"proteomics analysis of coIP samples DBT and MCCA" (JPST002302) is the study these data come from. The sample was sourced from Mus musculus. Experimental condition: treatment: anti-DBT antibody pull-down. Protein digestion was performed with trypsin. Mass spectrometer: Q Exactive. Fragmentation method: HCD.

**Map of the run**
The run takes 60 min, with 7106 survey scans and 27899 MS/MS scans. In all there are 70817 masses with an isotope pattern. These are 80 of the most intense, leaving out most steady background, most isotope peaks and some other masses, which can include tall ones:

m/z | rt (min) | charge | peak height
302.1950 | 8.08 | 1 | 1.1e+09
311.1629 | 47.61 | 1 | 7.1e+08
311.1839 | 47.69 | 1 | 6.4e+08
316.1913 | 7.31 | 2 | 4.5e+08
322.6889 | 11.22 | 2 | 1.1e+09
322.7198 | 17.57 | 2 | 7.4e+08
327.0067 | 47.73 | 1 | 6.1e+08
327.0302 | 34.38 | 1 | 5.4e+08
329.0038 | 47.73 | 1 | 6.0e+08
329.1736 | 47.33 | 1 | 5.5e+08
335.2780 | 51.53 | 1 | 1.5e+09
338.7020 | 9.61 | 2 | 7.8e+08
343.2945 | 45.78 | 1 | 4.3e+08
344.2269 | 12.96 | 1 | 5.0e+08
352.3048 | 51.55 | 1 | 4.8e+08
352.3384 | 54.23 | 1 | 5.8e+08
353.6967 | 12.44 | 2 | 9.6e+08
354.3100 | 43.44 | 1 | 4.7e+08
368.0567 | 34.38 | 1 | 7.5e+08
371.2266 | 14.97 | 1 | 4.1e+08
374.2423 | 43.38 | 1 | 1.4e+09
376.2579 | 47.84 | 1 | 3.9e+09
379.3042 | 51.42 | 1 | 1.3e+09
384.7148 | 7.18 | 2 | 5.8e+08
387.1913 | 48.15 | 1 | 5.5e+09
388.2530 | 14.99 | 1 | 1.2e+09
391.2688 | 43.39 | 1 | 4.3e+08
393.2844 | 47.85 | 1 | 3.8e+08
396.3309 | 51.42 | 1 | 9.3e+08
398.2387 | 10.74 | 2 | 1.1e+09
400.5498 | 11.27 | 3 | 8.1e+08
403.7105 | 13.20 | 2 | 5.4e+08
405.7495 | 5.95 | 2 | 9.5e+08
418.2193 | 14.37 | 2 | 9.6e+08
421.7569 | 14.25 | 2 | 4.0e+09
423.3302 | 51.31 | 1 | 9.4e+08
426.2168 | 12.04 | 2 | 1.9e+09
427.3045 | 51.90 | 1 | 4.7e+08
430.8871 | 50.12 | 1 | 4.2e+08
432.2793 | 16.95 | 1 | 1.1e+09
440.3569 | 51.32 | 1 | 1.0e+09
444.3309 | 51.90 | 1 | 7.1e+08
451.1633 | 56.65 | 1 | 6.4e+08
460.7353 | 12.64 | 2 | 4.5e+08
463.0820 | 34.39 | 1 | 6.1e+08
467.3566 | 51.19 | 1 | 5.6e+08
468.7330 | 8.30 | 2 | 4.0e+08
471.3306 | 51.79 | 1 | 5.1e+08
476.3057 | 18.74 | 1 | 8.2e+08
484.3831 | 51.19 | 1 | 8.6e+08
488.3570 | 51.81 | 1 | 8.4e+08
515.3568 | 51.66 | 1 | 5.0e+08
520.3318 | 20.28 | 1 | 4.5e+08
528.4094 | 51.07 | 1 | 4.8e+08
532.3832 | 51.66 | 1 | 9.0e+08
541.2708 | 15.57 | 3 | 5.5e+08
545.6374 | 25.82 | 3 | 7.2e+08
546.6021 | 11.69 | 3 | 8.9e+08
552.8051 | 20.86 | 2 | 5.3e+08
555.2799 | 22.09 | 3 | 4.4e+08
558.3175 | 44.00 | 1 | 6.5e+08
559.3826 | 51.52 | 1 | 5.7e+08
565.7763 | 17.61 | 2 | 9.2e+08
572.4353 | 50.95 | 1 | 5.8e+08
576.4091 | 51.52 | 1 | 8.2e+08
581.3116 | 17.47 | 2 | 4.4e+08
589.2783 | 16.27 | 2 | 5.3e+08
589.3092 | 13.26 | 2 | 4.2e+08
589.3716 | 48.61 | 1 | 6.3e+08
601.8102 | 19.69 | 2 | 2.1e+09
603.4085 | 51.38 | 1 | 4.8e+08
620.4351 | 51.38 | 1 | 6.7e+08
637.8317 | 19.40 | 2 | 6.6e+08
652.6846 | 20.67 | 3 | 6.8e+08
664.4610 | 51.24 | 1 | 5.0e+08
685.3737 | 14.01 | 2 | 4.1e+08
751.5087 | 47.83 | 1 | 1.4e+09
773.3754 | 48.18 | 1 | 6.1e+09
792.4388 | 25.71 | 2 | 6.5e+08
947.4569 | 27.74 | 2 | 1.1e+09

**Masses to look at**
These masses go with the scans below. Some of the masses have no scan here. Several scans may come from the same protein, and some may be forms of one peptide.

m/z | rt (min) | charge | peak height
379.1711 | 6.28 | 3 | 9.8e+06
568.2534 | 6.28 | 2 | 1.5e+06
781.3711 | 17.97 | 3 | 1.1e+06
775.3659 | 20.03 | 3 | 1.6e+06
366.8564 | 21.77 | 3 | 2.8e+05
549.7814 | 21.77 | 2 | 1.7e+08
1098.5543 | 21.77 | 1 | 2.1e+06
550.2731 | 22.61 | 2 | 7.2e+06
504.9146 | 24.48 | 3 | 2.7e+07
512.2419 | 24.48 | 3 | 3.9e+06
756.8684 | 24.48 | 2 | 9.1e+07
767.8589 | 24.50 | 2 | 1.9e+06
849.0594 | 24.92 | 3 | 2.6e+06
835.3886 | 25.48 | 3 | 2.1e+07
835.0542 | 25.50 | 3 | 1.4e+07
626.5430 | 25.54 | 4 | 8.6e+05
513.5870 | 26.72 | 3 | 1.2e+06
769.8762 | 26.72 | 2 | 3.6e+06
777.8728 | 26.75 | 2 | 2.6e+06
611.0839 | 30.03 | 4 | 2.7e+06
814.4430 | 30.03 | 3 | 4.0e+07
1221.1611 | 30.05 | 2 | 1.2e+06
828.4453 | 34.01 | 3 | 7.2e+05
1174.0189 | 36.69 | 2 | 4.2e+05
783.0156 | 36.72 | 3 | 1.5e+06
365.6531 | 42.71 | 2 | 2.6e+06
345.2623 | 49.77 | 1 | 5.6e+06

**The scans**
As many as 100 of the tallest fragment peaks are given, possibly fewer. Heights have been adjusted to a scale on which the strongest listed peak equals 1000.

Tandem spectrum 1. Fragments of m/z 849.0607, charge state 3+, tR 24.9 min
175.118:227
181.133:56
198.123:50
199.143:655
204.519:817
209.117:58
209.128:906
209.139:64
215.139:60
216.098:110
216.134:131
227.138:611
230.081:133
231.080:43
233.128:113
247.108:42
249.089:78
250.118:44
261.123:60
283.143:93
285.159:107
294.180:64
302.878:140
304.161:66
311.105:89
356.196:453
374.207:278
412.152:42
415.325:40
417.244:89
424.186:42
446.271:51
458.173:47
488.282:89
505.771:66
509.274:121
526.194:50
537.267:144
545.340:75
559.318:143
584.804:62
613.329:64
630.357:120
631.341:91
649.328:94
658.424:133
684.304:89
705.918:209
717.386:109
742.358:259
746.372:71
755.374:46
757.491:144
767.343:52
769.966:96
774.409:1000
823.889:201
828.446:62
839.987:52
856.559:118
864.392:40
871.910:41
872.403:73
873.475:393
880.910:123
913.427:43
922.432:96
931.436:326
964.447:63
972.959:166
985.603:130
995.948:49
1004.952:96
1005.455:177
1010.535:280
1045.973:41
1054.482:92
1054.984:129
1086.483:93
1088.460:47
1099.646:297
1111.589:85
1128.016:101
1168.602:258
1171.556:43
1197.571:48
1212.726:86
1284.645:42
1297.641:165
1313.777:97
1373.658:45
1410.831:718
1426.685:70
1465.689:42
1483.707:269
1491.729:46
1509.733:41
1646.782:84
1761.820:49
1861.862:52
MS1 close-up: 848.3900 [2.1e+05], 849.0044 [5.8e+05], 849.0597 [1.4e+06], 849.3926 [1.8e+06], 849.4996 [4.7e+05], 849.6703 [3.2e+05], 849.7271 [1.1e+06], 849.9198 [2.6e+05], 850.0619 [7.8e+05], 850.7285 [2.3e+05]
Interpretation: (+26.02)-ISFYM(+15.99)TNYGEEGTHVGSAAALER
Certainty: fairly high
Source protein: 2-oxoisovalerate dehydrogenase subunit alpha, mitochondrial (Bckdha, P50136)
Interpreted peaks: [(175.118, "y1"), (199.143, "a2"), (209.128, "y3^2+"), (216.098, "internal TN"), (227.138, "b2"), (231.080, "internal M(+15.99)T-18"), (249.089, "internal M(+15.99)T"), (304.161, "y2"), (311.105, "internal YM(+15.99)"), (356.196, "b3-18"), (374.207, "b3"), (412.152, "internal YM(+15.99)T"), (417.244, "y3"), (458.173, "internal FYM(+15.99)"), (488.282, "y4"), (505.771, "y10^2+"), (509.274, "a4"), (526.194, "internal YM(+15.99)TN"), (537.267, "b4"), (559.318, "y5"), (584.804, "y12^2+"), (613.329, "y6-17"), (630.357, "y6"), (649.328, "y13^2+"), (684.304, "b5"), (717.386, "y7"), (742.358, "y15^2+"), (767.343, "b6-18"), (774.409, "y8"), (823.889, "y16^2+"), (871.910, "y17-18^2+"), (872.403, "y17-17^2+"), (873.475, "y9"), (880.910, "y17^2+"), (922.432, "y18-18^2+"), (931.436, "y18^2+"), (972.959, "y19-64^2+"), (995.948, "y19-18^2+"), (1004.952, "y19^2+"), (1005.455, "y19^2+ 13C"), (1010.535, "y10"), (1054.482, "y20-64^2+"), (1054.984, "y20-64^2+ 13C"), (1086.483, "y20^2+"), (1111.589, "y11"), (1168.602, "y12"), (1297.641, "y13"), (1426.685, "y14"), (1465.689, "y15-18"), (1483.707, "y15"), (1646.782, "y16"), (1861.862, "y18")]

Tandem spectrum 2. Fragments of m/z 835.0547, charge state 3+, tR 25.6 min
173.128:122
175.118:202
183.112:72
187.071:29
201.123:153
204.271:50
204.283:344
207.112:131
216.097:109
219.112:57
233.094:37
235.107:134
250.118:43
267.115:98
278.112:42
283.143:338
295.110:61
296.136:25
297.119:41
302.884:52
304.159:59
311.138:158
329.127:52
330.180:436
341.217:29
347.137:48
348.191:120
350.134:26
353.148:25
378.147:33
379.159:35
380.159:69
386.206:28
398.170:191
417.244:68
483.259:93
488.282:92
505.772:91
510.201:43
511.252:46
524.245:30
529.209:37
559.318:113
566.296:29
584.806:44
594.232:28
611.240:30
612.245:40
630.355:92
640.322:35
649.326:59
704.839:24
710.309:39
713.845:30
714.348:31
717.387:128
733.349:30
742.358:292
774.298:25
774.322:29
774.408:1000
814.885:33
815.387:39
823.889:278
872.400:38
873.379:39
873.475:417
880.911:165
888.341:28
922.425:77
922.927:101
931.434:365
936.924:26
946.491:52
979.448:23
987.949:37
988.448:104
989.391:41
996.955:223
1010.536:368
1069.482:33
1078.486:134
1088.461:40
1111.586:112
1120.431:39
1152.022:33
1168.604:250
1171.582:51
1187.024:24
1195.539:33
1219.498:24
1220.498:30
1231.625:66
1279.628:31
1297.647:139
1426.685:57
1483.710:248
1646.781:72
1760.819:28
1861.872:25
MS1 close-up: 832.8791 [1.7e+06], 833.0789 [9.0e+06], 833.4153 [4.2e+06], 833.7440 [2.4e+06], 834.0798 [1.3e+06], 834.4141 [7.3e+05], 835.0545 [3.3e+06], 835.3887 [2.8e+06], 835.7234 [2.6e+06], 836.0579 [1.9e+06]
Against scan 1, this peptide measures about 42.02 Da lighter. Shared peaks include that scan's y14, y15, y15^2+, y16, y16^2+, y17^2+, y18 and y18^2+.
Interpretation: ISFYMTNYGEEGTHVGSAAALER
Certainty: high
Source protein: 2-oxoisovalerate dehydrogenase subunit alpha, mitochondrial (Bckdha, P50136)
Interpreted peaks: [(173.128, "a2"), (175.118, "y1"), (183.112, "b2-18"), (187.071, "internal GE"), (201.123, "b2"), (207.112, "internal SF-28"), (216.097, "internal TN"), (233.094, "internal MT"), (235.107, "internal SF"), (250.118, "internal NY-28"), (267.115, "internal YM-28"), (278.112, "internal NY"), (283.143, "internal FY-28"), (295.110, "internal YM"), (296.136, "internal GTH"), (304.159, "y2"), (311.138, "internal FY"), (329.127, "internal MTN-18"), (330.180, "b3-18"), (347.137, "internal MTN"), (348.191, "b3"), (350.134, "internal YGE"), (379.159, "internal TNY"), (380.159, "internal SFY-18"), (398.170, "internal SFY"), (417.244, "y3"), (483.259, "a4"), (488.282, "y4"), (505.772, "y10^2+"), (510.201, "internal YMTN"), (511.252, "b4"), (529.209, "internal SFYM"), (559.318, "y5"), (584.806, "y12^2+"), (630.355, "y6"), (640.322, "y13-18^2+"), (649.326, "y13^2+"), (704.839, "y14-18^2+"), (713.845, "y14^2+"), (714.348, "y14^2+ 13C"), (717.387, "y7"), (733.349, "y15-18^2+"), (742.358, "y15^2+"), (774.408, "y8"), (814.885, "y16-18^2+"), (815.387, "y16-18^2+ 13C"), (823.889, "y16^2+"), (872.400, "y17-17^2+"), (873.475, "y9"), (880.911, "y17^2+"), (922.425, "y18-18^2+"), (922.927, "y18-17^2+"), (931.434, "y18^2+"), (987.949, "y19-18^2+"), (988.448, "y19-17^2+"), (996.955, "y19^2+"), (1010.536, "y10"), (1069.482, "y20-18^2+"), (1078.486, "y20^2+"), (1111.586, "y11"), (1152.022, "y21^2+"), (1168.604, "y12"), (1187.024, "y22-17^2+"), (1195.539, "y22^2+"), (1279.628, "y13-18"), (1297.647, "y13"), (1426.685, "y14"), (1483.710, "y15"), (1646.781, "y16"), (1760.819, "y17"), (1861.872, "y18")]

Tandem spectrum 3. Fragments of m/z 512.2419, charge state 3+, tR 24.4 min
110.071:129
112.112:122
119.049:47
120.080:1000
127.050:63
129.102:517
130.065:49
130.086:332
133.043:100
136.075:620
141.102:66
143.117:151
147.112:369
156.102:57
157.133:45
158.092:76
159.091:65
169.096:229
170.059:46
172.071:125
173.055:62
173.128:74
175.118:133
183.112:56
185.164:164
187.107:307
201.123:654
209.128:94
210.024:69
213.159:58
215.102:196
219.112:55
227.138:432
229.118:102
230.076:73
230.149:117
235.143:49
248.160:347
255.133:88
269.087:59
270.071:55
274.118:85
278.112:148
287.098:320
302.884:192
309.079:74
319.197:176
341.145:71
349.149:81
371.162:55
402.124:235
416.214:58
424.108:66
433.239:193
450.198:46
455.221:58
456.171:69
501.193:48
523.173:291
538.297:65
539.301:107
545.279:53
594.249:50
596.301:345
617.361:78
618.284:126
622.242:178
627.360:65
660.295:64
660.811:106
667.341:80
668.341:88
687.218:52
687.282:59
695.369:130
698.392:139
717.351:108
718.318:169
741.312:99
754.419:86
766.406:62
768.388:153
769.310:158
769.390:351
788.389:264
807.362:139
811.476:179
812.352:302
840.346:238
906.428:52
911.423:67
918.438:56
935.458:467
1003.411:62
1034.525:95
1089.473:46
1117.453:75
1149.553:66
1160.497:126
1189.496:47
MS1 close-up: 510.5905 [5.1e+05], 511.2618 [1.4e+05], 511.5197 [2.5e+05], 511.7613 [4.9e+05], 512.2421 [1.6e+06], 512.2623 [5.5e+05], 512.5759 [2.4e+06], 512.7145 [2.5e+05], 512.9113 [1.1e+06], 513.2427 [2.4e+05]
Interpretation: VDGNDVFAVYNATK and a sodium ion in place of a proton (+21.982 Da), position not fixed by the fragments
Certainty: fairly high
Source protein: 2-oxoisovalerate dehydrogenase subunit alpha, mitochondrial (Bckdha, P50136)
Interpreted peaks: [(120.080, "imm F"), (129.102, "y1-18"), (130.086, "y1-17"), (136.075, "imm Y"), (147.112, "y1"), (187.107, "a2"), (215.102, "b2"), (230.149, "y2-18"), (248.160, "y2"), (287.098, "internal DGN"), (309.079, "internal GND(+21.98)"), (319.197, "y3"), (349.149, "internal YNA"), (416.214, "y4-17"), (424.108, "internal DGND(+21.98)"), (433.239, "y4"), (450.198, "internal YNAT"), (523.173, "b5"), (594.249, "a6"), (596.301, "y5"), (622.242, "b6"), (660.811, "y12^2+"), (695.369, "y6"), (718.318, "y13^2+"), (741.312, "a7"), (766.406, "y7"), (769.310, "b7"), (812.352, "a8"), (840.346, "b8"), (1149.553, "y10")]

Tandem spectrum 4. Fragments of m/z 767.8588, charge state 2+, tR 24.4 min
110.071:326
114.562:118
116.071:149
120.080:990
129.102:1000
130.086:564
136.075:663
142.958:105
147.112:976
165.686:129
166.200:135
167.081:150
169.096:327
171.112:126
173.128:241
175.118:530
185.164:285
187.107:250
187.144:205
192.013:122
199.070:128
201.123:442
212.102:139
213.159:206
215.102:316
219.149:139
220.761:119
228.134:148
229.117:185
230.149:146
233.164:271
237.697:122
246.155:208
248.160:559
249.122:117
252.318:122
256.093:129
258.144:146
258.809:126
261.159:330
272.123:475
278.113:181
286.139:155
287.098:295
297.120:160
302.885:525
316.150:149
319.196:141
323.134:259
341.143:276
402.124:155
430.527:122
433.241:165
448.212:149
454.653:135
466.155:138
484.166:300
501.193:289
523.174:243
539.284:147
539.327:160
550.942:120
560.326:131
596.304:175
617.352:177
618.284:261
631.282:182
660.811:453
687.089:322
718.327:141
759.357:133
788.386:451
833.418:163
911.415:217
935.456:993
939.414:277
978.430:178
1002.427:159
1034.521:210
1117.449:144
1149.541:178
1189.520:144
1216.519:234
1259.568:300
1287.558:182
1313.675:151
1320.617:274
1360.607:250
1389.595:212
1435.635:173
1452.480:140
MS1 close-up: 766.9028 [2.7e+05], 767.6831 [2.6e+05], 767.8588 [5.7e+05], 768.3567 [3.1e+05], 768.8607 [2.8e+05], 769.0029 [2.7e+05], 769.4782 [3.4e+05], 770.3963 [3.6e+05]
The same neutral mass and time as scan 3, whose b5, y2, y3, y4, y5, y10, y12^2+ and y13^2+ are here too. So it is probably the same peptide, although on its own this scan gives no match.
Interpretation: no confident match

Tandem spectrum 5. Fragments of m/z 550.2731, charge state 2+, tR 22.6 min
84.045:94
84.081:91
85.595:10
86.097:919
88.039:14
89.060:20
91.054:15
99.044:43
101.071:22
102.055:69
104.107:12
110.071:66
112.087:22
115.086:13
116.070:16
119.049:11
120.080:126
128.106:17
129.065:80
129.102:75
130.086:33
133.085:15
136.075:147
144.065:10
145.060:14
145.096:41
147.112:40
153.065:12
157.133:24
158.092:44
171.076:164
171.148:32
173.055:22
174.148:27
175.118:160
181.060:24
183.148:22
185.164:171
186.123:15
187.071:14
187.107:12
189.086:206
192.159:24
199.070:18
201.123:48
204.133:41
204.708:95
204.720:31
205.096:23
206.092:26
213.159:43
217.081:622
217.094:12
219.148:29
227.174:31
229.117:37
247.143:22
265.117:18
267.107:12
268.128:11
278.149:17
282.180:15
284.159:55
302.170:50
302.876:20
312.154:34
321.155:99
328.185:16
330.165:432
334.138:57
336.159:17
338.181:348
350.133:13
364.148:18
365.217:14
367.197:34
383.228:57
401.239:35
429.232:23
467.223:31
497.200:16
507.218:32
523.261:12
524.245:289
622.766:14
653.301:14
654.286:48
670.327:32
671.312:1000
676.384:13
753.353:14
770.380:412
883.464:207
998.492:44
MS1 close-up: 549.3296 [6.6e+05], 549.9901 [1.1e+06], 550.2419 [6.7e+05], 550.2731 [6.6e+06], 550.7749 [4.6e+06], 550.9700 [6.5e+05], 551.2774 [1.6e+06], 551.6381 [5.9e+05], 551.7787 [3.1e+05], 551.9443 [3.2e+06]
Interpretation: TDLVFGQ(+0.98)YR
Certainty: high
Source protein: 2-oxoisovalerate dehydrogenase subunit alpha, mitochondrial (Bckdha, P50136)
Interpreted peaks: [(86.097, "imm L/I"), (88.039, "imm D"), (112.087, "imm R-17"), (120.080, "imm F"), (136.075, "imm Y"), (158.092, "y1-17"), (175.118, "y1"), (185.164, "internal LV-28"), (187.071, "internal GQ(+0.98)"), (189.086, "a2"), (199.070, "b2-18"), (201.123, "internal DL-28"), (205.096, "internal FG"), (213.159, "internal LV"), (217.081, "b2"), (219.148, "internal VF-28"), (229.117, "internal DL"), (247.143, "internal VF"), (302.170, "a3"), (312.154, "b3-18"), (321.155, "y2-17"), (328.185, "internal DLV"), (330.165, "b3"), (334.138, "internal FGQ(+0.98)"), (336.159, "y5^2+"), (338.181, "y2"), (350.133, "internal GQ(+0.98)Y"), (401.239, "a4"), (429.232, "b4"), (467.223, "y3"), (497.200, "internal FGQ(+0.98)Y"), (507.218, "y4-17"), (524.245, "y4"), (654.286, "y5-17"), (671.312, "y5"), (753.353, "y6-17"), (770.380, "y6"), (883.464, "y7"), (998.492, "y8")]

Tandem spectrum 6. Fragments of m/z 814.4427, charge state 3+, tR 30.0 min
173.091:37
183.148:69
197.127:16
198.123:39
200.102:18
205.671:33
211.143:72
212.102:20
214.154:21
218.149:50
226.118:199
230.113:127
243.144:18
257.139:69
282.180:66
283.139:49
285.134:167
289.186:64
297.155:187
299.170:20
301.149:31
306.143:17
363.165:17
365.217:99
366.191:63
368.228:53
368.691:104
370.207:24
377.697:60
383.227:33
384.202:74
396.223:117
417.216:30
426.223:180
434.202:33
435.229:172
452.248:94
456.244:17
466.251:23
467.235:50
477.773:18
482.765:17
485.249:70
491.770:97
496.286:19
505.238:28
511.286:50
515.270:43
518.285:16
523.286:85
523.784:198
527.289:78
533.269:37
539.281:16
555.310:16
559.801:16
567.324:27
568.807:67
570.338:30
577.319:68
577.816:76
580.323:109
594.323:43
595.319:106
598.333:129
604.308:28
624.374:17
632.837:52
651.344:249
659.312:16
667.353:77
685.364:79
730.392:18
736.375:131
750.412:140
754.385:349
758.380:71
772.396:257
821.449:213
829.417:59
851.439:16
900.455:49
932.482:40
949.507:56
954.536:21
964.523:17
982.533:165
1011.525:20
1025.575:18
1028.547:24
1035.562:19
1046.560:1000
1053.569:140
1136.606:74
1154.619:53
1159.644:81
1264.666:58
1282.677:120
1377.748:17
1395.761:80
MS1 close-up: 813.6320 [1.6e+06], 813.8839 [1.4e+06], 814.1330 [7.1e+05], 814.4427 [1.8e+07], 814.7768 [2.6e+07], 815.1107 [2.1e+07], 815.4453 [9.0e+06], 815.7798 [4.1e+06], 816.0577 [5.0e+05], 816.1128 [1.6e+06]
Interpretation: HFVTISSPLATQIPQAVGAAYAAK
Certainty: high
Source protein: 2-oxoisovalerate dehydrogenase subunit alpha, mitochondrial (Bckdha, P50136)
Interpreted peaks: [(173.091, "internal AT"), (183.148, "internal PL-28"), (198.123, "internal PQ-28"), (200.102, "internal QA"), (211.143, "internal PL"), (212.102, "internal TQ-18"), (218.149, "y2"), (226.118, "internal PQ"), (230.113, "internal TQ"), (257.139, "a2"), (282.180, "internal PLA"), (283.139, "internal ATQ-18"), (285.134, "b2"), (289.186, "y3"), (297.155, "internal PQA"), (299.170, "internal QAV"), (301.149, "internal ATQ"), (306.143, "internal AAY"), (363.165, "internal GAAY"), (366.191, "b3-18"), (377.697, "b7-18^2+"), (383.227, "internal PLAT"), (384.202, "b3"), (396.223, "internal PQAV"), (426.223, "b8-18^2+"), (435.229, "b8^2+"), (452.248, "y4"), (467.235, "b4-18"), (482.765, "b9-18^2+"), (485.249, "b4"), (491.770, "b9^2+"), (511.286, "internal PLATQ"), (515.270, "y11-17^2+"), (518.285, "b10-18^2+"), (523.286, "y5"), (523.784, "y11^2+"), (527.289, "b10^2+"), (568.807, "b11-18^2+"), (570.338, "a5"), (577.816, "b11^2+"), (580.323, "y12^2+"), (594.323, "y6"), (598.333, "b5"), (624.374, "internal PLATQI"), (632.837, "b12-18^2+"), (651.344, "y7"), (667.353, "b6-18"), (685.364, "b6"), (730.392, "y15^2+"), (750.412, "y8"), (754.385, "b7-18"), (772.396, "b7"), (821.449, "y9"), (851.439, "b8-18"), (932.482, "y10-17"), (949.507, "y10"), (954.536, "a9"), (964.523, "b9-18"), (982.533, "b9"), (1025.575, "a10"), (1035.562, "b10-18"), (1046.560, "y11"), (1053.569, "b10"), (1136.606, "b11-18"), (1154.619, "b11"), (1159.644, "y12"), (1264.666, "b12-18"), (1282.677, "b12"), (1377.748, "b13-18"), (1395.761, "b13")]

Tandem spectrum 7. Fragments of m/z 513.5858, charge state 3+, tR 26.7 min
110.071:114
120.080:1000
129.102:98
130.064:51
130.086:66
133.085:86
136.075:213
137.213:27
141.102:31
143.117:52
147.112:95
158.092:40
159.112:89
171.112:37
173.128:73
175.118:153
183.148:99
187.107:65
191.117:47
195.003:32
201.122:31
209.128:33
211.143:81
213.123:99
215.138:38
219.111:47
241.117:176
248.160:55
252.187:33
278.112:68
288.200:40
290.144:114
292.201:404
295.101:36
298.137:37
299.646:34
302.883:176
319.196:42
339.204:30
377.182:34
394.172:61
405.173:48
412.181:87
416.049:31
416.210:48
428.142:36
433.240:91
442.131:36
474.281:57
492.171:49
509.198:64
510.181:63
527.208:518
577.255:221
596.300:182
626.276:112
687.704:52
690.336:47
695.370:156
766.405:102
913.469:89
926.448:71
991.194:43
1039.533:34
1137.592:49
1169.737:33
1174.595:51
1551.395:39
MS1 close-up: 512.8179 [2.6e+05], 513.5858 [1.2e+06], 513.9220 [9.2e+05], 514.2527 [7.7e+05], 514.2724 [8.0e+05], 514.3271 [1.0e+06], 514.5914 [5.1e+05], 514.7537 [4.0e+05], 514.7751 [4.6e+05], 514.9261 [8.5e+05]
Against scan 3, this peptide measures about 4.03 Da heavier. Shared peaks include that scan's y1, y2, y3, y4, y5, y6 and y7. Moved by the same mass: that scan's b5 to 527.208, b6 to 626.276.
Interpretation: (+26.02)-VDGNDVFAVYNATK
Certainty: fairly high
Source protein: 2-oxoisovalerate dehydrogenase subunit alpha, mitochondrial (Bckdha, P50136)
Interpreted peaks: [(120.080, "imm F"), (129.102, "y1-18"), (130.086, "y1-17"), (136.075, "imm Y"), (143.117, "internal AV-28"), (147.112, "y1"), (171.112, "internal AV"), (191.117, "internal FA-28"), (213.123, "a2"), (219.111, "internal FA"), (241.117, "b2"), (248.160, "y2"), (278.112, "internal YN"), (290.144, "y5-17^2+"), (298.137, "b3"), (319.196, "y3"), (377.182, "internal VYN"), (394.172, "b4-18"), (412.181, "b4"), (416.210, "y4-17"), (433.240, "y4"), (509.198, "b5-18"), (510.181, "b5-17"), (527.208, "b5"), (596.300, "y5"), (626.276, "b6"), (695.370, "y6"), (766.405, "y7"), (913.469, "y8")]

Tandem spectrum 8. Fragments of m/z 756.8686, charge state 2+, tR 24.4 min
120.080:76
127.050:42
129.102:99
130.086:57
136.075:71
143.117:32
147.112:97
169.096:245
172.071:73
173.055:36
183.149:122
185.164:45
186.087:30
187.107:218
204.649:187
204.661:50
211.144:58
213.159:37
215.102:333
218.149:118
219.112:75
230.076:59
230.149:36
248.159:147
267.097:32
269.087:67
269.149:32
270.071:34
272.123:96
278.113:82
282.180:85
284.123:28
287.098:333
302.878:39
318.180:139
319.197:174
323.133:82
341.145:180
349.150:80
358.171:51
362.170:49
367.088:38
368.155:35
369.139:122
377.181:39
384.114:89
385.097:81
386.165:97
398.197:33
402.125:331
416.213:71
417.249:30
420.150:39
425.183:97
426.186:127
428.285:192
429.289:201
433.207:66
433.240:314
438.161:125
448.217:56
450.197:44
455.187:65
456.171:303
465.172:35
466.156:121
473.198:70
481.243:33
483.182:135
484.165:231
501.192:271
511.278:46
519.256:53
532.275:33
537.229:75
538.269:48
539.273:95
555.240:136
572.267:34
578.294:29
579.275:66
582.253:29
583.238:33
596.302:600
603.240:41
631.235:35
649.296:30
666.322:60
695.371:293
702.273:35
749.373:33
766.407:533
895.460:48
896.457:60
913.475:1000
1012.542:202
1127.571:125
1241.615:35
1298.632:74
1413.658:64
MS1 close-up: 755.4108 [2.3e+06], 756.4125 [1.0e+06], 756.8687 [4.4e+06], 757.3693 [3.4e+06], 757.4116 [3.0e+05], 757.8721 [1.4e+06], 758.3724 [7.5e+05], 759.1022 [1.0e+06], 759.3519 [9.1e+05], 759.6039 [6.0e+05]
Against scan 3, this peptide measures about 21.98 Da lighter. Shared peaks include that scan's b2, y1, y2, y3, y4, y5, y6 and y7. Moved by the same mass: that scan's b5 to 501.192, y10 to 1127.571.
Interpretation: VDGNDVFAVYNATK
Certainty: high
Source protein: 2-oxoisovalerate dehydrogenase subunit alpha, mitochondrial (Bckdha, P50136)
Interpreted peaks: [(120.080, "imm F"), (129.102, "y1-18"), (130.086, "y1-17"), (136.075, "imm Y"), (147.112, "y1"), (172.071, "internal GN"), (173.055, "internal DG"), (186.087, "internal NA"), (187.107, "a2"), (215.102, "b2"), (219.112, "internal FA"), (230.076, "internal ND"), (230.149, "y2-18"), (248.159, "y2"), (272.123, "b3"), (278.113, "internal YN"), (287.098, "internal DGN"), (318.180, "internal VFA"), (319.197, "y3"), (349.150, "internal YNA"), (358.171, "a4"), (362.170, "internal DVF"), (368.155, "b4-18"), (369.139, "b4-17"), (377.181, "internal VYN"), (386.165, "b4"), (402.125, "internal DGND"), (416.213, "y4-17"), (417.249, "internal VFAV"), (433.207, "internal DVFA"), (433.240, "y4"), (448.217, "internal AVYN"), (450.197, "internal YNAT"), (473.198, "a5"), (481.243, "internal FAVY"), (483.182, "b5-18"), (484.165, "b5-17"), (501.192, "b5"), (578.294, "y5-18"), (579.275, "y5-17"), (582.253, "b6-18"), (583.238, "b6-17"), (596.302, "y5"), (695.371, "y6"), (766.407, "y7"), (895.460, "y8-18"), (896.457, "y8-17"), (913.475, "y8"), (1012.542, "y9"), (1127.571, "y10"), (1241.615, "y11"), (1298.632, "y12"), (1413.658, "y13")]

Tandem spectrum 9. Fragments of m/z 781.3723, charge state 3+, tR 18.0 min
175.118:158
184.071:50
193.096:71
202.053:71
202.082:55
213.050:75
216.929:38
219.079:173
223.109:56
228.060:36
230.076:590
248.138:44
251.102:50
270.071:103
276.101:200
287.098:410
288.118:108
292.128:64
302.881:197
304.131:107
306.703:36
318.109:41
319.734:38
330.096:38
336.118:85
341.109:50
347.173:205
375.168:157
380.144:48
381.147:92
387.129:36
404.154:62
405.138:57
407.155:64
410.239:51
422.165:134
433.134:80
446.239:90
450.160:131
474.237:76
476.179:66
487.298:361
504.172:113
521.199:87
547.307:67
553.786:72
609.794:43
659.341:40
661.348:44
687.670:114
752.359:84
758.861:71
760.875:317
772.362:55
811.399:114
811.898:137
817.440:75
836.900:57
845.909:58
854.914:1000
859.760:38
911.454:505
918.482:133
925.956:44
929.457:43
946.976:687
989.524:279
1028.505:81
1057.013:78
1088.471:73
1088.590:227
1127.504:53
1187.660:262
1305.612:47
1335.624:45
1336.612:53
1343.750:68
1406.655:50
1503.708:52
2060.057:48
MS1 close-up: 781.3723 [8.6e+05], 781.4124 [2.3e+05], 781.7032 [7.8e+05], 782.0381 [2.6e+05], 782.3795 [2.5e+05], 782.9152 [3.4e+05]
Interpretation: NN(+0.98)GYAISTPTSEQYRGDGIAAR
Certainty: fairly high
Other candidates: N(+0.98)NGYAISTPTSEQYRGDGIAAR [very low]
These differ only in where the modification sits.
Source protein: 2-oxoisovalerate dehydrogenase subunit alpha, mitochondrial (Bckdha, P50136)
Interpreted peaks under the best match: [(175.118, "y1"), (202.082, "a2"), (213.050, "b2-17"), (230.076, "b2"), (270.071, "b3-17"), (287.098, "b3"), (292.128, "internal QY"), (336.118, "internal N(+0.98)GY"), (407.155, "internal N(+0.98)GYA"), (422.165, "a4"), (433.134, "b4-17"), (450.160, "b4"), (487.298, "y5"), (504.172, "b5-17"), (521.199, "b5"), (553.786, "y10^2+"), (609.794, "y11-17^2+"), (659.341, "y7"), (752.359, "y14-17^2+"), (760.875, "y14^2+"), (811.399, "y15^2+"), (811.898, "y15^2+ 13C"), (845.909, "y16-18^2+"), (854.914, "y16^2+"), (911.454, "y17^2+"), (946.976, "y18^2+"), (1028.505, "y19^2+"), (1057.013, "y20^2+"), (1305.612, "y12-17"), (1406.655, "y13-17"), (1503.708, "y14-17")]

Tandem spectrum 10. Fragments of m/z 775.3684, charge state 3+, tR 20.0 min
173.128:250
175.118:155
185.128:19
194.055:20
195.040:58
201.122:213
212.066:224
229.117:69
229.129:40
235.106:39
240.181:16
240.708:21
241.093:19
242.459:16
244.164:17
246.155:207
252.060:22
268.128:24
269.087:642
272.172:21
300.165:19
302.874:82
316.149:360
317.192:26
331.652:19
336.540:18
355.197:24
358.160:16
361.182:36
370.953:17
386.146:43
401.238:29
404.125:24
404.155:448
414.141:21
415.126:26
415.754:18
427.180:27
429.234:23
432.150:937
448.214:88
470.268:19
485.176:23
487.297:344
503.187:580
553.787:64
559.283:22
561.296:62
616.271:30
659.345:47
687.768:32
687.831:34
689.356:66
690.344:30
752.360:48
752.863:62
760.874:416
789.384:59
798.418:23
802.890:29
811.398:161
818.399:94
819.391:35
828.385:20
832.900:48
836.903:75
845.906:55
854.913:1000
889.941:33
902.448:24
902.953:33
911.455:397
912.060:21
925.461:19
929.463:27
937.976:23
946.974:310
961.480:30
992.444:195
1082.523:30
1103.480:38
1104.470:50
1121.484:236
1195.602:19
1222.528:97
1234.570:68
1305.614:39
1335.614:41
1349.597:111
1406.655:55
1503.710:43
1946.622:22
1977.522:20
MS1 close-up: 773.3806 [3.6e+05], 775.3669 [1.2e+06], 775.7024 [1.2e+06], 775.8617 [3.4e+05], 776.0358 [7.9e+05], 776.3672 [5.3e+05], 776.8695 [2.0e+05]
Interpretation: N(-17.03)NGYAISTPTSEQYRGDGIAAR
Certainty: very low
Other candidates: NN(-17.03)GYAISTPTSEQYRGDGIAAR [very low]
These differ only in where the modification sits.
Source protein: 2-oxoisovalerate dehydrogenase subunit alpha, mitochondrial (Bckdha, P50136), if the peptide is right
Interpreted peaks under the best match: [(173.128, "internal IS-28"), (175.118, "y1"), (185.128, "internal AI"), (194.055, "b2-18"), (195.040, "b2-17"), (201.122, "internal IS"), (212.066, "b2"), (229.129, "y2-17"), (235.106, "internal YA"), (241.093, "a3"), (246.155, "y2"), (252.060, "b3-17"), (269.087, "b3"), (300.165, "y3-17"), (317.192, "y3"), (404.155, "a4"), (414.141, "b4-18"), (415.126, "b4-17"), (432.150, "b4"), (470.268, "y5-17"), (485.176, "b5-18"), (487.297, "y5"), (503.187, "b5"), (553.787, "y10^2+"), (616.271, "b6"), (659.345, "y7"), (752.360, "y14-17^2+"), (752.863, "y14-17^2+ 13C"), (760.874, "y14^2+"), (798.418, "y8-17"), (802.890, "y15-17^2+"), (811.398, "y15^2+"), (845.906, "y16-18^2+"), (854.913, "y16^2+"), (902.448, "y17-18^2+"), (902.953, "y17-18^2+ 13C"), (911.455, "y17^2+"), (937.976, "y18-18^2+"), (946.974, "y18^2+"), (961.480, "y9-17"), (1305.614, "y12-17"), (1406.655, "y13-17"), (1503.710, "y14-17")]

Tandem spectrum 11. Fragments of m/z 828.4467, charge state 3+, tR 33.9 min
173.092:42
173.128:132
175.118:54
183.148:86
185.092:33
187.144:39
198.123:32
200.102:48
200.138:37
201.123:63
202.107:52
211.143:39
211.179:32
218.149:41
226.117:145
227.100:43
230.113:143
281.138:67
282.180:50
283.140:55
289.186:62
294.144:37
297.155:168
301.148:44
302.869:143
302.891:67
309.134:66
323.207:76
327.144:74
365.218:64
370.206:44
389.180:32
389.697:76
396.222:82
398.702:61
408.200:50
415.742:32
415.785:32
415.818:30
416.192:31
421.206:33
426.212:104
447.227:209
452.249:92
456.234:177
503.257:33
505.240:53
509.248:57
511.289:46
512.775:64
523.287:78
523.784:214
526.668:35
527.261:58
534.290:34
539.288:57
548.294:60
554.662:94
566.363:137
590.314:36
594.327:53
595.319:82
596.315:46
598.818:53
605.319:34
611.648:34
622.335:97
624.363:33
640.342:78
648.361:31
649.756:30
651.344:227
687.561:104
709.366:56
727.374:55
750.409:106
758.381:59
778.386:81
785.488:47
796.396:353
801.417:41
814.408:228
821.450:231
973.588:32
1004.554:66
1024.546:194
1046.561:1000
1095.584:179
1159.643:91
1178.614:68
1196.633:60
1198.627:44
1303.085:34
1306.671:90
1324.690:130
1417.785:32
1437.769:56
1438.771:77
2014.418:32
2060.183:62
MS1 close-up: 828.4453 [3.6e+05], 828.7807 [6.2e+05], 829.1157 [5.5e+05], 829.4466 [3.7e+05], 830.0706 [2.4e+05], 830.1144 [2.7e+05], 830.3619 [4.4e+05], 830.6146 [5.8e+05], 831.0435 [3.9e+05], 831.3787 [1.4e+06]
Against scan 6, the neutral mass is about 42.01 Da heavier. Shared peaks include scan 6's y5, y6, y7, y8, y9, y11, y11^2+ and y12. Moved by the same mass: scan 6's b2 to 327.144, b3 to 426.212, b4 to 527.261, b5 to 640.342, b6 to 727.374.
Interpretation: (+42.01)-HFVTISSPLATQIPQAVGAAYAAK
Certainty: fairly high
Source protein: 2-oxoisovalerate dehydrogenase subunit alpha, mitochondrial (Bckdha, P50136)
Interpreted peaks: [(173.092, "internal AT"), (183.148, "internal PL-28"), (185.092, "internal SP"), (198.123, "internal PQ-28"), (200.102, "internal QA"), (200.138, "y2-18"), (201.123, "y2-17"), (211.143, "internal PL"), (218.149, "y2"), (226.117, "internal PQ"), (230.113, "internal TQ"), (282.180, "internal PLA"), (283.140, "internal ATQ-18"), (289.186, "y3"), (297.155, "internal PQA"), (301.148, "internal ATQ"), (309.134, "b2-18"), (327.144, "b2"), (396.222, "internal PQAV"), (398.702, "b7-18^2+"), (408.200, "b3-18"), (426.212, "b3"), (447.227, "b8-18^2+"), (452.249, "y4"), (456.234, "b8^2+"), (509.248, "b4-18"), (511.289, "internal PLATQ"), (512.775, "b9^2+"), (523.287, "y5"), (523.784, "y11^2+"), (527.261, "b4"), (539.288, "b10-18^2+"), (548.294, "b10^2+"), (594.327, "y6"), (598.818, "b11^2+"), (622.335, "b5-18"), (640.342, "b5"), (651.344, "y7"), (709.366, "b6-18"), (727.374, "b6"), (750.409, "y8"), (796.396, "b7-18"), (814.408, "b7"), (821.450, "y9"), (1024.546, "b9"), (1046.561, "y11"), (1095.584, "b10"), (1159.643, "y12"), (1178.614, "b11-18"), (1196.633, "b11"), (1306.671, "b12-18"), (1324.690, "b12"), (1437.769, "b13"), (1438.771, "b13 13C")]

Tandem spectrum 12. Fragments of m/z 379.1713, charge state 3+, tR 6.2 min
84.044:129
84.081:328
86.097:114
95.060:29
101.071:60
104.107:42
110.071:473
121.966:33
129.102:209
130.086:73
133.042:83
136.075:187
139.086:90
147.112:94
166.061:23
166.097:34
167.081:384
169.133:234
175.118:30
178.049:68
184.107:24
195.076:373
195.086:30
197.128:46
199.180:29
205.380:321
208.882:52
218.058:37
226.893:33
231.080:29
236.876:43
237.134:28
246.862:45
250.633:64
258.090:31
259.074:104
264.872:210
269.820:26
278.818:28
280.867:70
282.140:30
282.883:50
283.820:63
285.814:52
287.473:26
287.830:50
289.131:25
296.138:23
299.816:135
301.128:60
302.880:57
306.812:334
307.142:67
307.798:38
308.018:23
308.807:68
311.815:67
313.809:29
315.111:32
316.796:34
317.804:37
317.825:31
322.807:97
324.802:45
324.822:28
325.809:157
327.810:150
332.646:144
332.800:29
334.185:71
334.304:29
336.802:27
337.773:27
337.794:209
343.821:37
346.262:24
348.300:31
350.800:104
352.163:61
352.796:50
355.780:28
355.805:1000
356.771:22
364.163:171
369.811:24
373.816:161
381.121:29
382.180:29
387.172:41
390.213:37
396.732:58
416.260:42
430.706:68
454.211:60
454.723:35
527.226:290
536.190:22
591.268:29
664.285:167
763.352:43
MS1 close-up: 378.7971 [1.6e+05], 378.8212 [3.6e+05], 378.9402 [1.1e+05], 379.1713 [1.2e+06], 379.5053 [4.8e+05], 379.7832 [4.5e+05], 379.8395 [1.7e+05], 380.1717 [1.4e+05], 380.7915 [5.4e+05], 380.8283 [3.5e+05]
Interpretation: QM(+15.99)PVHYGC(+57.02)K
Certainty: high
Source protein: 2-oxoisovalerate dehydrogenase subunit alpha, mitochondrial (Bckdha, P50136)
Interpreted peaks: [(84.044, "imm Q-17"), (84.081, "imm K-17"), (101.071, "a1"), (110.071, "imm H"), (129.102, "y1-18"), (130.086, "y1-17"), (133.042, "imm C(cam)"), (136.075, "imm Y"), (147.112, "y1"), (258.090, "b2-18"), (259.074, "b2-17"), (287.473, "y7^3+"), (289.131, "y2-18"), (296.138, "b5-18^2+"), (307.142, "y2"), (332.646, "y5^2+"), (334.185, "internal PVH"), (364.163, "y3"), (381.121, "internal YGC(+57.02)"), (382.180, "y6^2+"), (430.706, "y7^2+"), (454.211, "b4-18"), (527.226, "y4"), (591.268, "b5-18"), (664.285, "y5"), (763.352, "y6")]

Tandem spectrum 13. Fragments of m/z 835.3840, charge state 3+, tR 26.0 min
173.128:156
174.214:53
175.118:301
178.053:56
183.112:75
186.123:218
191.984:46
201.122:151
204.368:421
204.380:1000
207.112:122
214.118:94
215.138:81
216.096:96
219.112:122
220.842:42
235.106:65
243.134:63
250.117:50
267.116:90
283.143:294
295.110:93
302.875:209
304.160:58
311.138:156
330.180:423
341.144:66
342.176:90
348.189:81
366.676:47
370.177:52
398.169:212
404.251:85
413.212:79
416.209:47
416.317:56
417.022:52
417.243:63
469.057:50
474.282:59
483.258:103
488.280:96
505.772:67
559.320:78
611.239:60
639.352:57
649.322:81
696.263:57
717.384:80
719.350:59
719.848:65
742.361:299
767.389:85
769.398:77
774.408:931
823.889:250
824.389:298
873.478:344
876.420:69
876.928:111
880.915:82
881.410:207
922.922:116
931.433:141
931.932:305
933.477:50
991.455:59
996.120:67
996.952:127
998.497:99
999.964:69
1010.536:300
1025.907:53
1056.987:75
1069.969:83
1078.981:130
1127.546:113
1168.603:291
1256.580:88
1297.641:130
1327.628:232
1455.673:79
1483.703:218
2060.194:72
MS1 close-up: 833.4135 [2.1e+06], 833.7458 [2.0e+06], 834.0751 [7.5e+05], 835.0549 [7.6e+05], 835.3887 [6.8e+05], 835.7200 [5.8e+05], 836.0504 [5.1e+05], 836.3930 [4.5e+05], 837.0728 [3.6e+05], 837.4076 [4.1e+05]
Interpretation: ISFYMTN(+0.98)YGEEGTHVGSAAALER
Certainty: very low
Other candidates: ISFYMTNYGEEGTHVGSAAALER at M+1 [very low]
Either deamidation, or the instrument picked a heavier isotope.
Source protein: 2-oxoisovalerate dehydrogenase subunit alpha, mitochondrial (Bckdha, P50136), if the peptide is right
Interpreted peaks under the best match: [(173.128, "a2"), (175.118, "y1"), (183.112, "b2-18"), (201.122, "b2"), (207.112, "internal SF-28"), (214.118, "internal AAA"), (215.138, "internal LE-28"), (216.096, "internal GSA"), (235.106, "internal SF"), (243.134, "internal LE"), (267.116, "internal YM-28"), (283.143, "internal FY-28"), (295.110, "internal YM"), (304.160, "y2"), (311.138, "internal FY"), (330.180, "b3-18"), (348.189, "b3"), (398.169, "internal SFY"), (417.243, "y3"), (488.280, "y4"), (505.772, "y10^2+"), (559.320, "y5"), (649.322, "y13^2+"), (717.384, "y7"), (742.361, "y15^2+"), (774.408, "y8"), (823.889, "y16^2+"), (824.389, "y16^2+ 13C"), (873.478, "y9"), (881.410, "y17^2+"), (922.922, "y18-18^2+"), (931.932, "y18^2+"), (1010.536, "y10"), (1069.969, "y20-18^2+"), (1078.981, "y20^2+"), (1168.603, "y12"), (1297.641, "y13"), (1483.703, "y15")]

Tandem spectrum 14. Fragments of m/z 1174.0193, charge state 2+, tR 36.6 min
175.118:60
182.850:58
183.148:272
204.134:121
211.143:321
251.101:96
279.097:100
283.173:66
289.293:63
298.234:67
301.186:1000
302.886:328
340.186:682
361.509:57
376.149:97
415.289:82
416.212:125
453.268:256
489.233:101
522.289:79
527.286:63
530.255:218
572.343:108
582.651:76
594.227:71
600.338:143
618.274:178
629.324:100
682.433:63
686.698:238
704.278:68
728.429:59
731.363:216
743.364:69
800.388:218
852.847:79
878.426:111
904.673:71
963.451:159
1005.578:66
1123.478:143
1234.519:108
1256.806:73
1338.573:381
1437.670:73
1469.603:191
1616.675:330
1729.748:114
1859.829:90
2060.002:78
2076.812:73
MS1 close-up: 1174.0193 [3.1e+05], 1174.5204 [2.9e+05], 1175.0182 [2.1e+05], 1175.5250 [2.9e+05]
Interpretation: DYPLELFMSQC(+57.02)YGNVNDPGK
Certainty: high
Source protein: 2-oxoisovalerate dehydrogenase subunit alpha, mitochondrial (Bckdha, P50136)
Interpreted peaks: [(183.148, "internal PL-28"), (204.134, "y2"), (211.143, "internal PL"), (251.101, "a2"), (279.097, "b2"), (301.186, "y3"), (340.186, "internal PLE"), (376.149, "b3"), (416.212, "y4"), (453.268, "internal PLEL"), (489.233, "b4"), (530.255, "y5"), (600.338, "internal PLELF"), (618.274, "b5"), (629.324, "y6"), (731.363, "b6"), (743.364, "y7"), (800.388, "y8"), (878.426, "b7"), (963.451, "y9"), (1123.478, "y10"), (1234.519, "y11-17"), (1338.573, "y12"), (1469.603, "y13"), (1616.675, "y14"), (1729.748, "y15")]

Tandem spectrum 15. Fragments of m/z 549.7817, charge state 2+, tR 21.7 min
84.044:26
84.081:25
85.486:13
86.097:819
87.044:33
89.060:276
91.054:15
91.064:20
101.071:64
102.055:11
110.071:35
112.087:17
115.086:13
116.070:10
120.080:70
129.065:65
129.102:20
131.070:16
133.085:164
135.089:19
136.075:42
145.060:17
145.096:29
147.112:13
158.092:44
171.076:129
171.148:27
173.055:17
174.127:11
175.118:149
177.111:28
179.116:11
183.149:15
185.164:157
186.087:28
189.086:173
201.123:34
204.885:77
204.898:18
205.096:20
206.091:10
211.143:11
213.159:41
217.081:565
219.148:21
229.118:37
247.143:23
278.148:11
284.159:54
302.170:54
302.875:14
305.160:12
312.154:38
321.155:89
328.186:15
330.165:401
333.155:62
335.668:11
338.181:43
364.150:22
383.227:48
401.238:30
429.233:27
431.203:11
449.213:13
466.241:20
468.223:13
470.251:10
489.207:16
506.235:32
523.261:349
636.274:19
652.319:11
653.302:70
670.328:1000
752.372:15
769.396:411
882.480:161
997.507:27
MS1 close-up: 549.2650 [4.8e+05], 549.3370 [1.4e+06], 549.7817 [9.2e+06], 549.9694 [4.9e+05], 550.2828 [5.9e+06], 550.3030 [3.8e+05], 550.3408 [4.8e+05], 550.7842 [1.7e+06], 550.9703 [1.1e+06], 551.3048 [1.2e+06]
Against scan 5, this peptide measures about 0.98 Da lighter. Shared peaks include scan 5's b2, b3, b4, y1 and y2. Shifted by that mass, divided by the ion's charge: that scan's y3 to 466.241, y4 to 523.261, y5 to 670.328, y5^2+ to 335.668, y6 to 769.396.
Interpretation: TDLVFGQYR
Certainty: high
Source protein: 2-oxoisovalerate dehydrogenase subunit alpha, mitochondrial (Bckdha, P50136)
Interpreted peaks: [(84.044, "imm Q-17"), (86.097, "imm L/I"), (101.071, "imm Q"), (112.087, "imm R-17"), (120.080, "imm F"), (136.075, "imm Y"), (158.092, "y1-17"), (175.118, "y1"), (185.164, "internal LV-28"), (186.087, "internal GQ"), (189.086, "a2"), (201.123, "internal DL-28"), (205.096, "internal FG"), (213.159, "internal LV"), (217.081, "b2"), (219.148, "internal VF-28"), (229.118, "internal DL"), (247.143, "internal VF"), (302.170, "a3"), (312.154, "b3-18"), (321.155, "y2-17"), (328.186, "internal DLV"), (330.165, "b3"), (333.155, "internal FGQ"), (335.668, "y5^2+"), (338.181, "y2"), (401.238, "a4"), (429.233, "b4"), (449.213, "y3-17"), (466.241, "y3"), (506.235, "y4-17"), (523.261, "y4"), (653.302, "y5-17"), (670.328, "y5"), (752.372, "y6-17"), (769.396, "y6"), (882.480, "y7"), (997.507, "y8")]

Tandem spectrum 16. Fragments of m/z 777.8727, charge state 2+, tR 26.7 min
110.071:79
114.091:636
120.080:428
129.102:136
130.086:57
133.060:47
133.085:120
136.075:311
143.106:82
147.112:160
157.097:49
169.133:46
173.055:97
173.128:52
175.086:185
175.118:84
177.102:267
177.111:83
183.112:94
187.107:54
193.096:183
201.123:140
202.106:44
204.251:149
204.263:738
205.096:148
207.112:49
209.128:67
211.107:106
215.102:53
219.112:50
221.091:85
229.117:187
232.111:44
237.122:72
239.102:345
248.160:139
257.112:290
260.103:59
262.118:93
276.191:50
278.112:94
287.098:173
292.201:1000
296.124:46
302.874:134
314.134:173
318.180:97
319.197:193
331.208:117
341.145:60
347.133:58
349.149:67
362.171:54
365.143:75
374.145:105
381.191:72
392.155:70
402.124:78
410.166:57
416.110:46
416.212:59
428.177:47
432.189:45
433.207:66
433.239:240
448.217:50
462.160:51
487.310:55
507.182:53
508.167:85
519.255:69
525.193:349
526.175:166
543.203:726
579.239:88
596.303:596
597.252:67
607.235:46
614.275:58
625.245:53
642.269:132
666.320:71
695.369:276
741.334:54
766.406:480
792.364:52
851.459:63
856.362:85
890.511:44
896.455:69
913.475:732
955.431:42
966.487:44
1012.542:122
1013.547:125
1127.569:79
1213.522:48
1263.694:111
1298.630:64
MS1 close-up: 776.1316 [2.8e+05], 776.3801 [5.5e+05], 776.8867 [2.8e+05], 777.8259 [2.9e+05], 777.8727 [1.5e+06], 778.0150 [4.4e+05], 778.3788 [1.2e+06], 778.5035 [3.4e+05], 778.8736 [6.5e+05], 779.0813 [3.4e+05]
Interpretation: (+42.01)-VDGNDVFAVYNATK
Certainty: low
Source protein: 2-oxoisovalerate dehydrogenase subunit alpha, mitochondrial (Bckdha, P50136), if the peptide is right
Interpreted peaks: [(114.091, "a1"), (120.080, "imm F"), (129.102, "y1-18"), (130.086, "y1-17"), (136.075, "imm Y"), (147.112, "y1"), (173.055, "internal DG"), (187.107, "internal DV-28"), (215.102, "internal DV"), (219.112, "internal FA"), (229.117, "a2"), (239.102, "b2-18"), (248.160, "y2"), (257.112, "b2"), (278.112, "internal YN"), (287.098, "internal DGN"), (296.124, "b3-18"), (314.134, "b3"), (318.180, "internal VFA"), (319.197, "y3"), (349.149, "internal YNA"), (362.171, "internal DVF"), (402.124, "internal DGND"), (410.166, "b4-18"), (416.212, "y4-17"), (428.177, "b4"), (433.207, "internal DVFA"), (433.239, "y4"), (448.217, "internal AVYN"), (525.193, "b5-18"), (526.175, "b5-17"), (543.203, "b5"), (596.303, "y5"), (614.275, "a6"), (625.245, "b6-17"), (642.269, "b6"), (695.369, "y6"), (766.406, "y7"), (896.455, "y8-17"), (913.475, "y8"), (1012.542, "y9"), (1013.547, "y9 13C"), (1127.569, "y10"), (1298.630, "y12")]

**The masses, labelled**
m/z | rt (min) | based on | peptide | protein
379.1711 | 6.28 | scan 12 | QM(+15.99)PVHYGC(+57.02)K | Bckdha
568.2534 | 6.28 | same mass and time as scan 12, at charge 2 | QM(+15.99)PVHYGC(+57.02)K | Bckdha
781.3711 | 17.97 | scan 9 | NN(+0.98)GYAISTPTSEQYRGDGIAAR (site uncertain) | Bckdha
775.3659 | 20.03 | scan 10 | N(-17.03)NGYAISTPTSEQYRGDGIAAR (only a guess) | Bckdha, if the peptide is right
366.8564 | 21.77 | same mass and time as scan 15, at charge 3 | TDLVFGQYR | Bckdha
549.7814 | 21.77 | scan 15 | TDLVFGQYR | Bckdha
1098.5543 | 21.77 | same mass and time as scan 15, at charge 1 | TDLVFGQYR | Bckdha
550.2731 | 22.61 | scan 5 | TDLVFGQ(+0.98)YR | Bckdha
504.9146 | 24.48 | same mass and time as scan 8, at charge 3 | VDGNDVFAVYNATK | Bckdha
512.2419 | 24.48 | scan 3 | VDGNDVFAVYNATK with a sodium ion in place of a proton (+21.982 Da); the site is not settled | Bckdha
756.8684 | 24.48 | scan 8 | VDGNDVFAVYNATK | Bckdha
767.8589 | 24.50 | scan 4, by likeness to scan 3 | VDGNDVFAVYNATK + a sodium ion in place of a proton (+21.982 Da) (site open) | Bckdha
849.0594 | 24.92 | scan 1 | (+26.02)-ISFYM(+15.99)TNYGEEGTHVGSAAALER | Bckdha
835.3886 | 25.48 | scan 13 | ISFYMTN(+0.98)YGEEGTHVGSAAALER (only a guess) | Bckdha, if the peptide is right
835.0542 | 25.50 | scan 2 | ISFYMTNYGEEGTHVGSAAALER | Bckdha
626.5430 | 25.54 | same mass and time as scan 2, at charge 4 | ISFYMTNYGEEGTHVGSAAALER | Bckdha
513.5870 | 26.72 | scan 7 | (+26.02)-VDGNDVFAVYNATK | Bckdha
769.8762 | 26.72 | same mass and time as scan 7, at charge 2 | (+26.02)-VDGNDVFAVYNATK | Bckdha
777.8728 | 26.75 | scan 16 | (+42.01)-VDGNDVFAVYNATK (only a guess) | Bckdha, if the peptide is right
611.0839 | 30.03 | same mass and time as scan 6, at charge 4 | HFVTISSPLATQIPQAVGAAYAAK | Bckdha
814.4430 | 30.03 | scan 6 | HFVTISSPLATQIPQAVGAAYAAK | Bckdha
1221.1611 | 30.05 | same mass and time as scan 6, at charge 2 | HFVTISSPLATQIPQAVGAAYAAK | Bckdha
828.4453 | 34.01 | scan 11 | (+42.01)-HFVTISSPLATQIPQAVGAAYAAK | Bckdha
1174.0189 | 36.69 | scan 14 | DYPLELFMSQC(+57.02)YGNVNDPGK | Bckdha
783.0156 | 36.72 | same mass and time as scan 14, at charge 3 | DYPLELFMSQC(+57.02)YGNVNDPGK | Bckdha
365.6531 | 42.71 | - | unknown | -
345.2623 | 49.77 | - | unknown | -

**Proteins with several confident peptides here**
- Scans 1, 2, 3, 5, 6, 7, 8, 9, 11, 12, 14 and 15: 7 peptides of 2-oxoisovalerate dehydrogenase subunit alpha, mitochondrial (Bckdha, P50136). These scans cover residues 125-156, 165-184, 187-195, 198-221, 263-284 and 295-308 of its 442 residues. Scans 10, 13 and 16 may belong here too.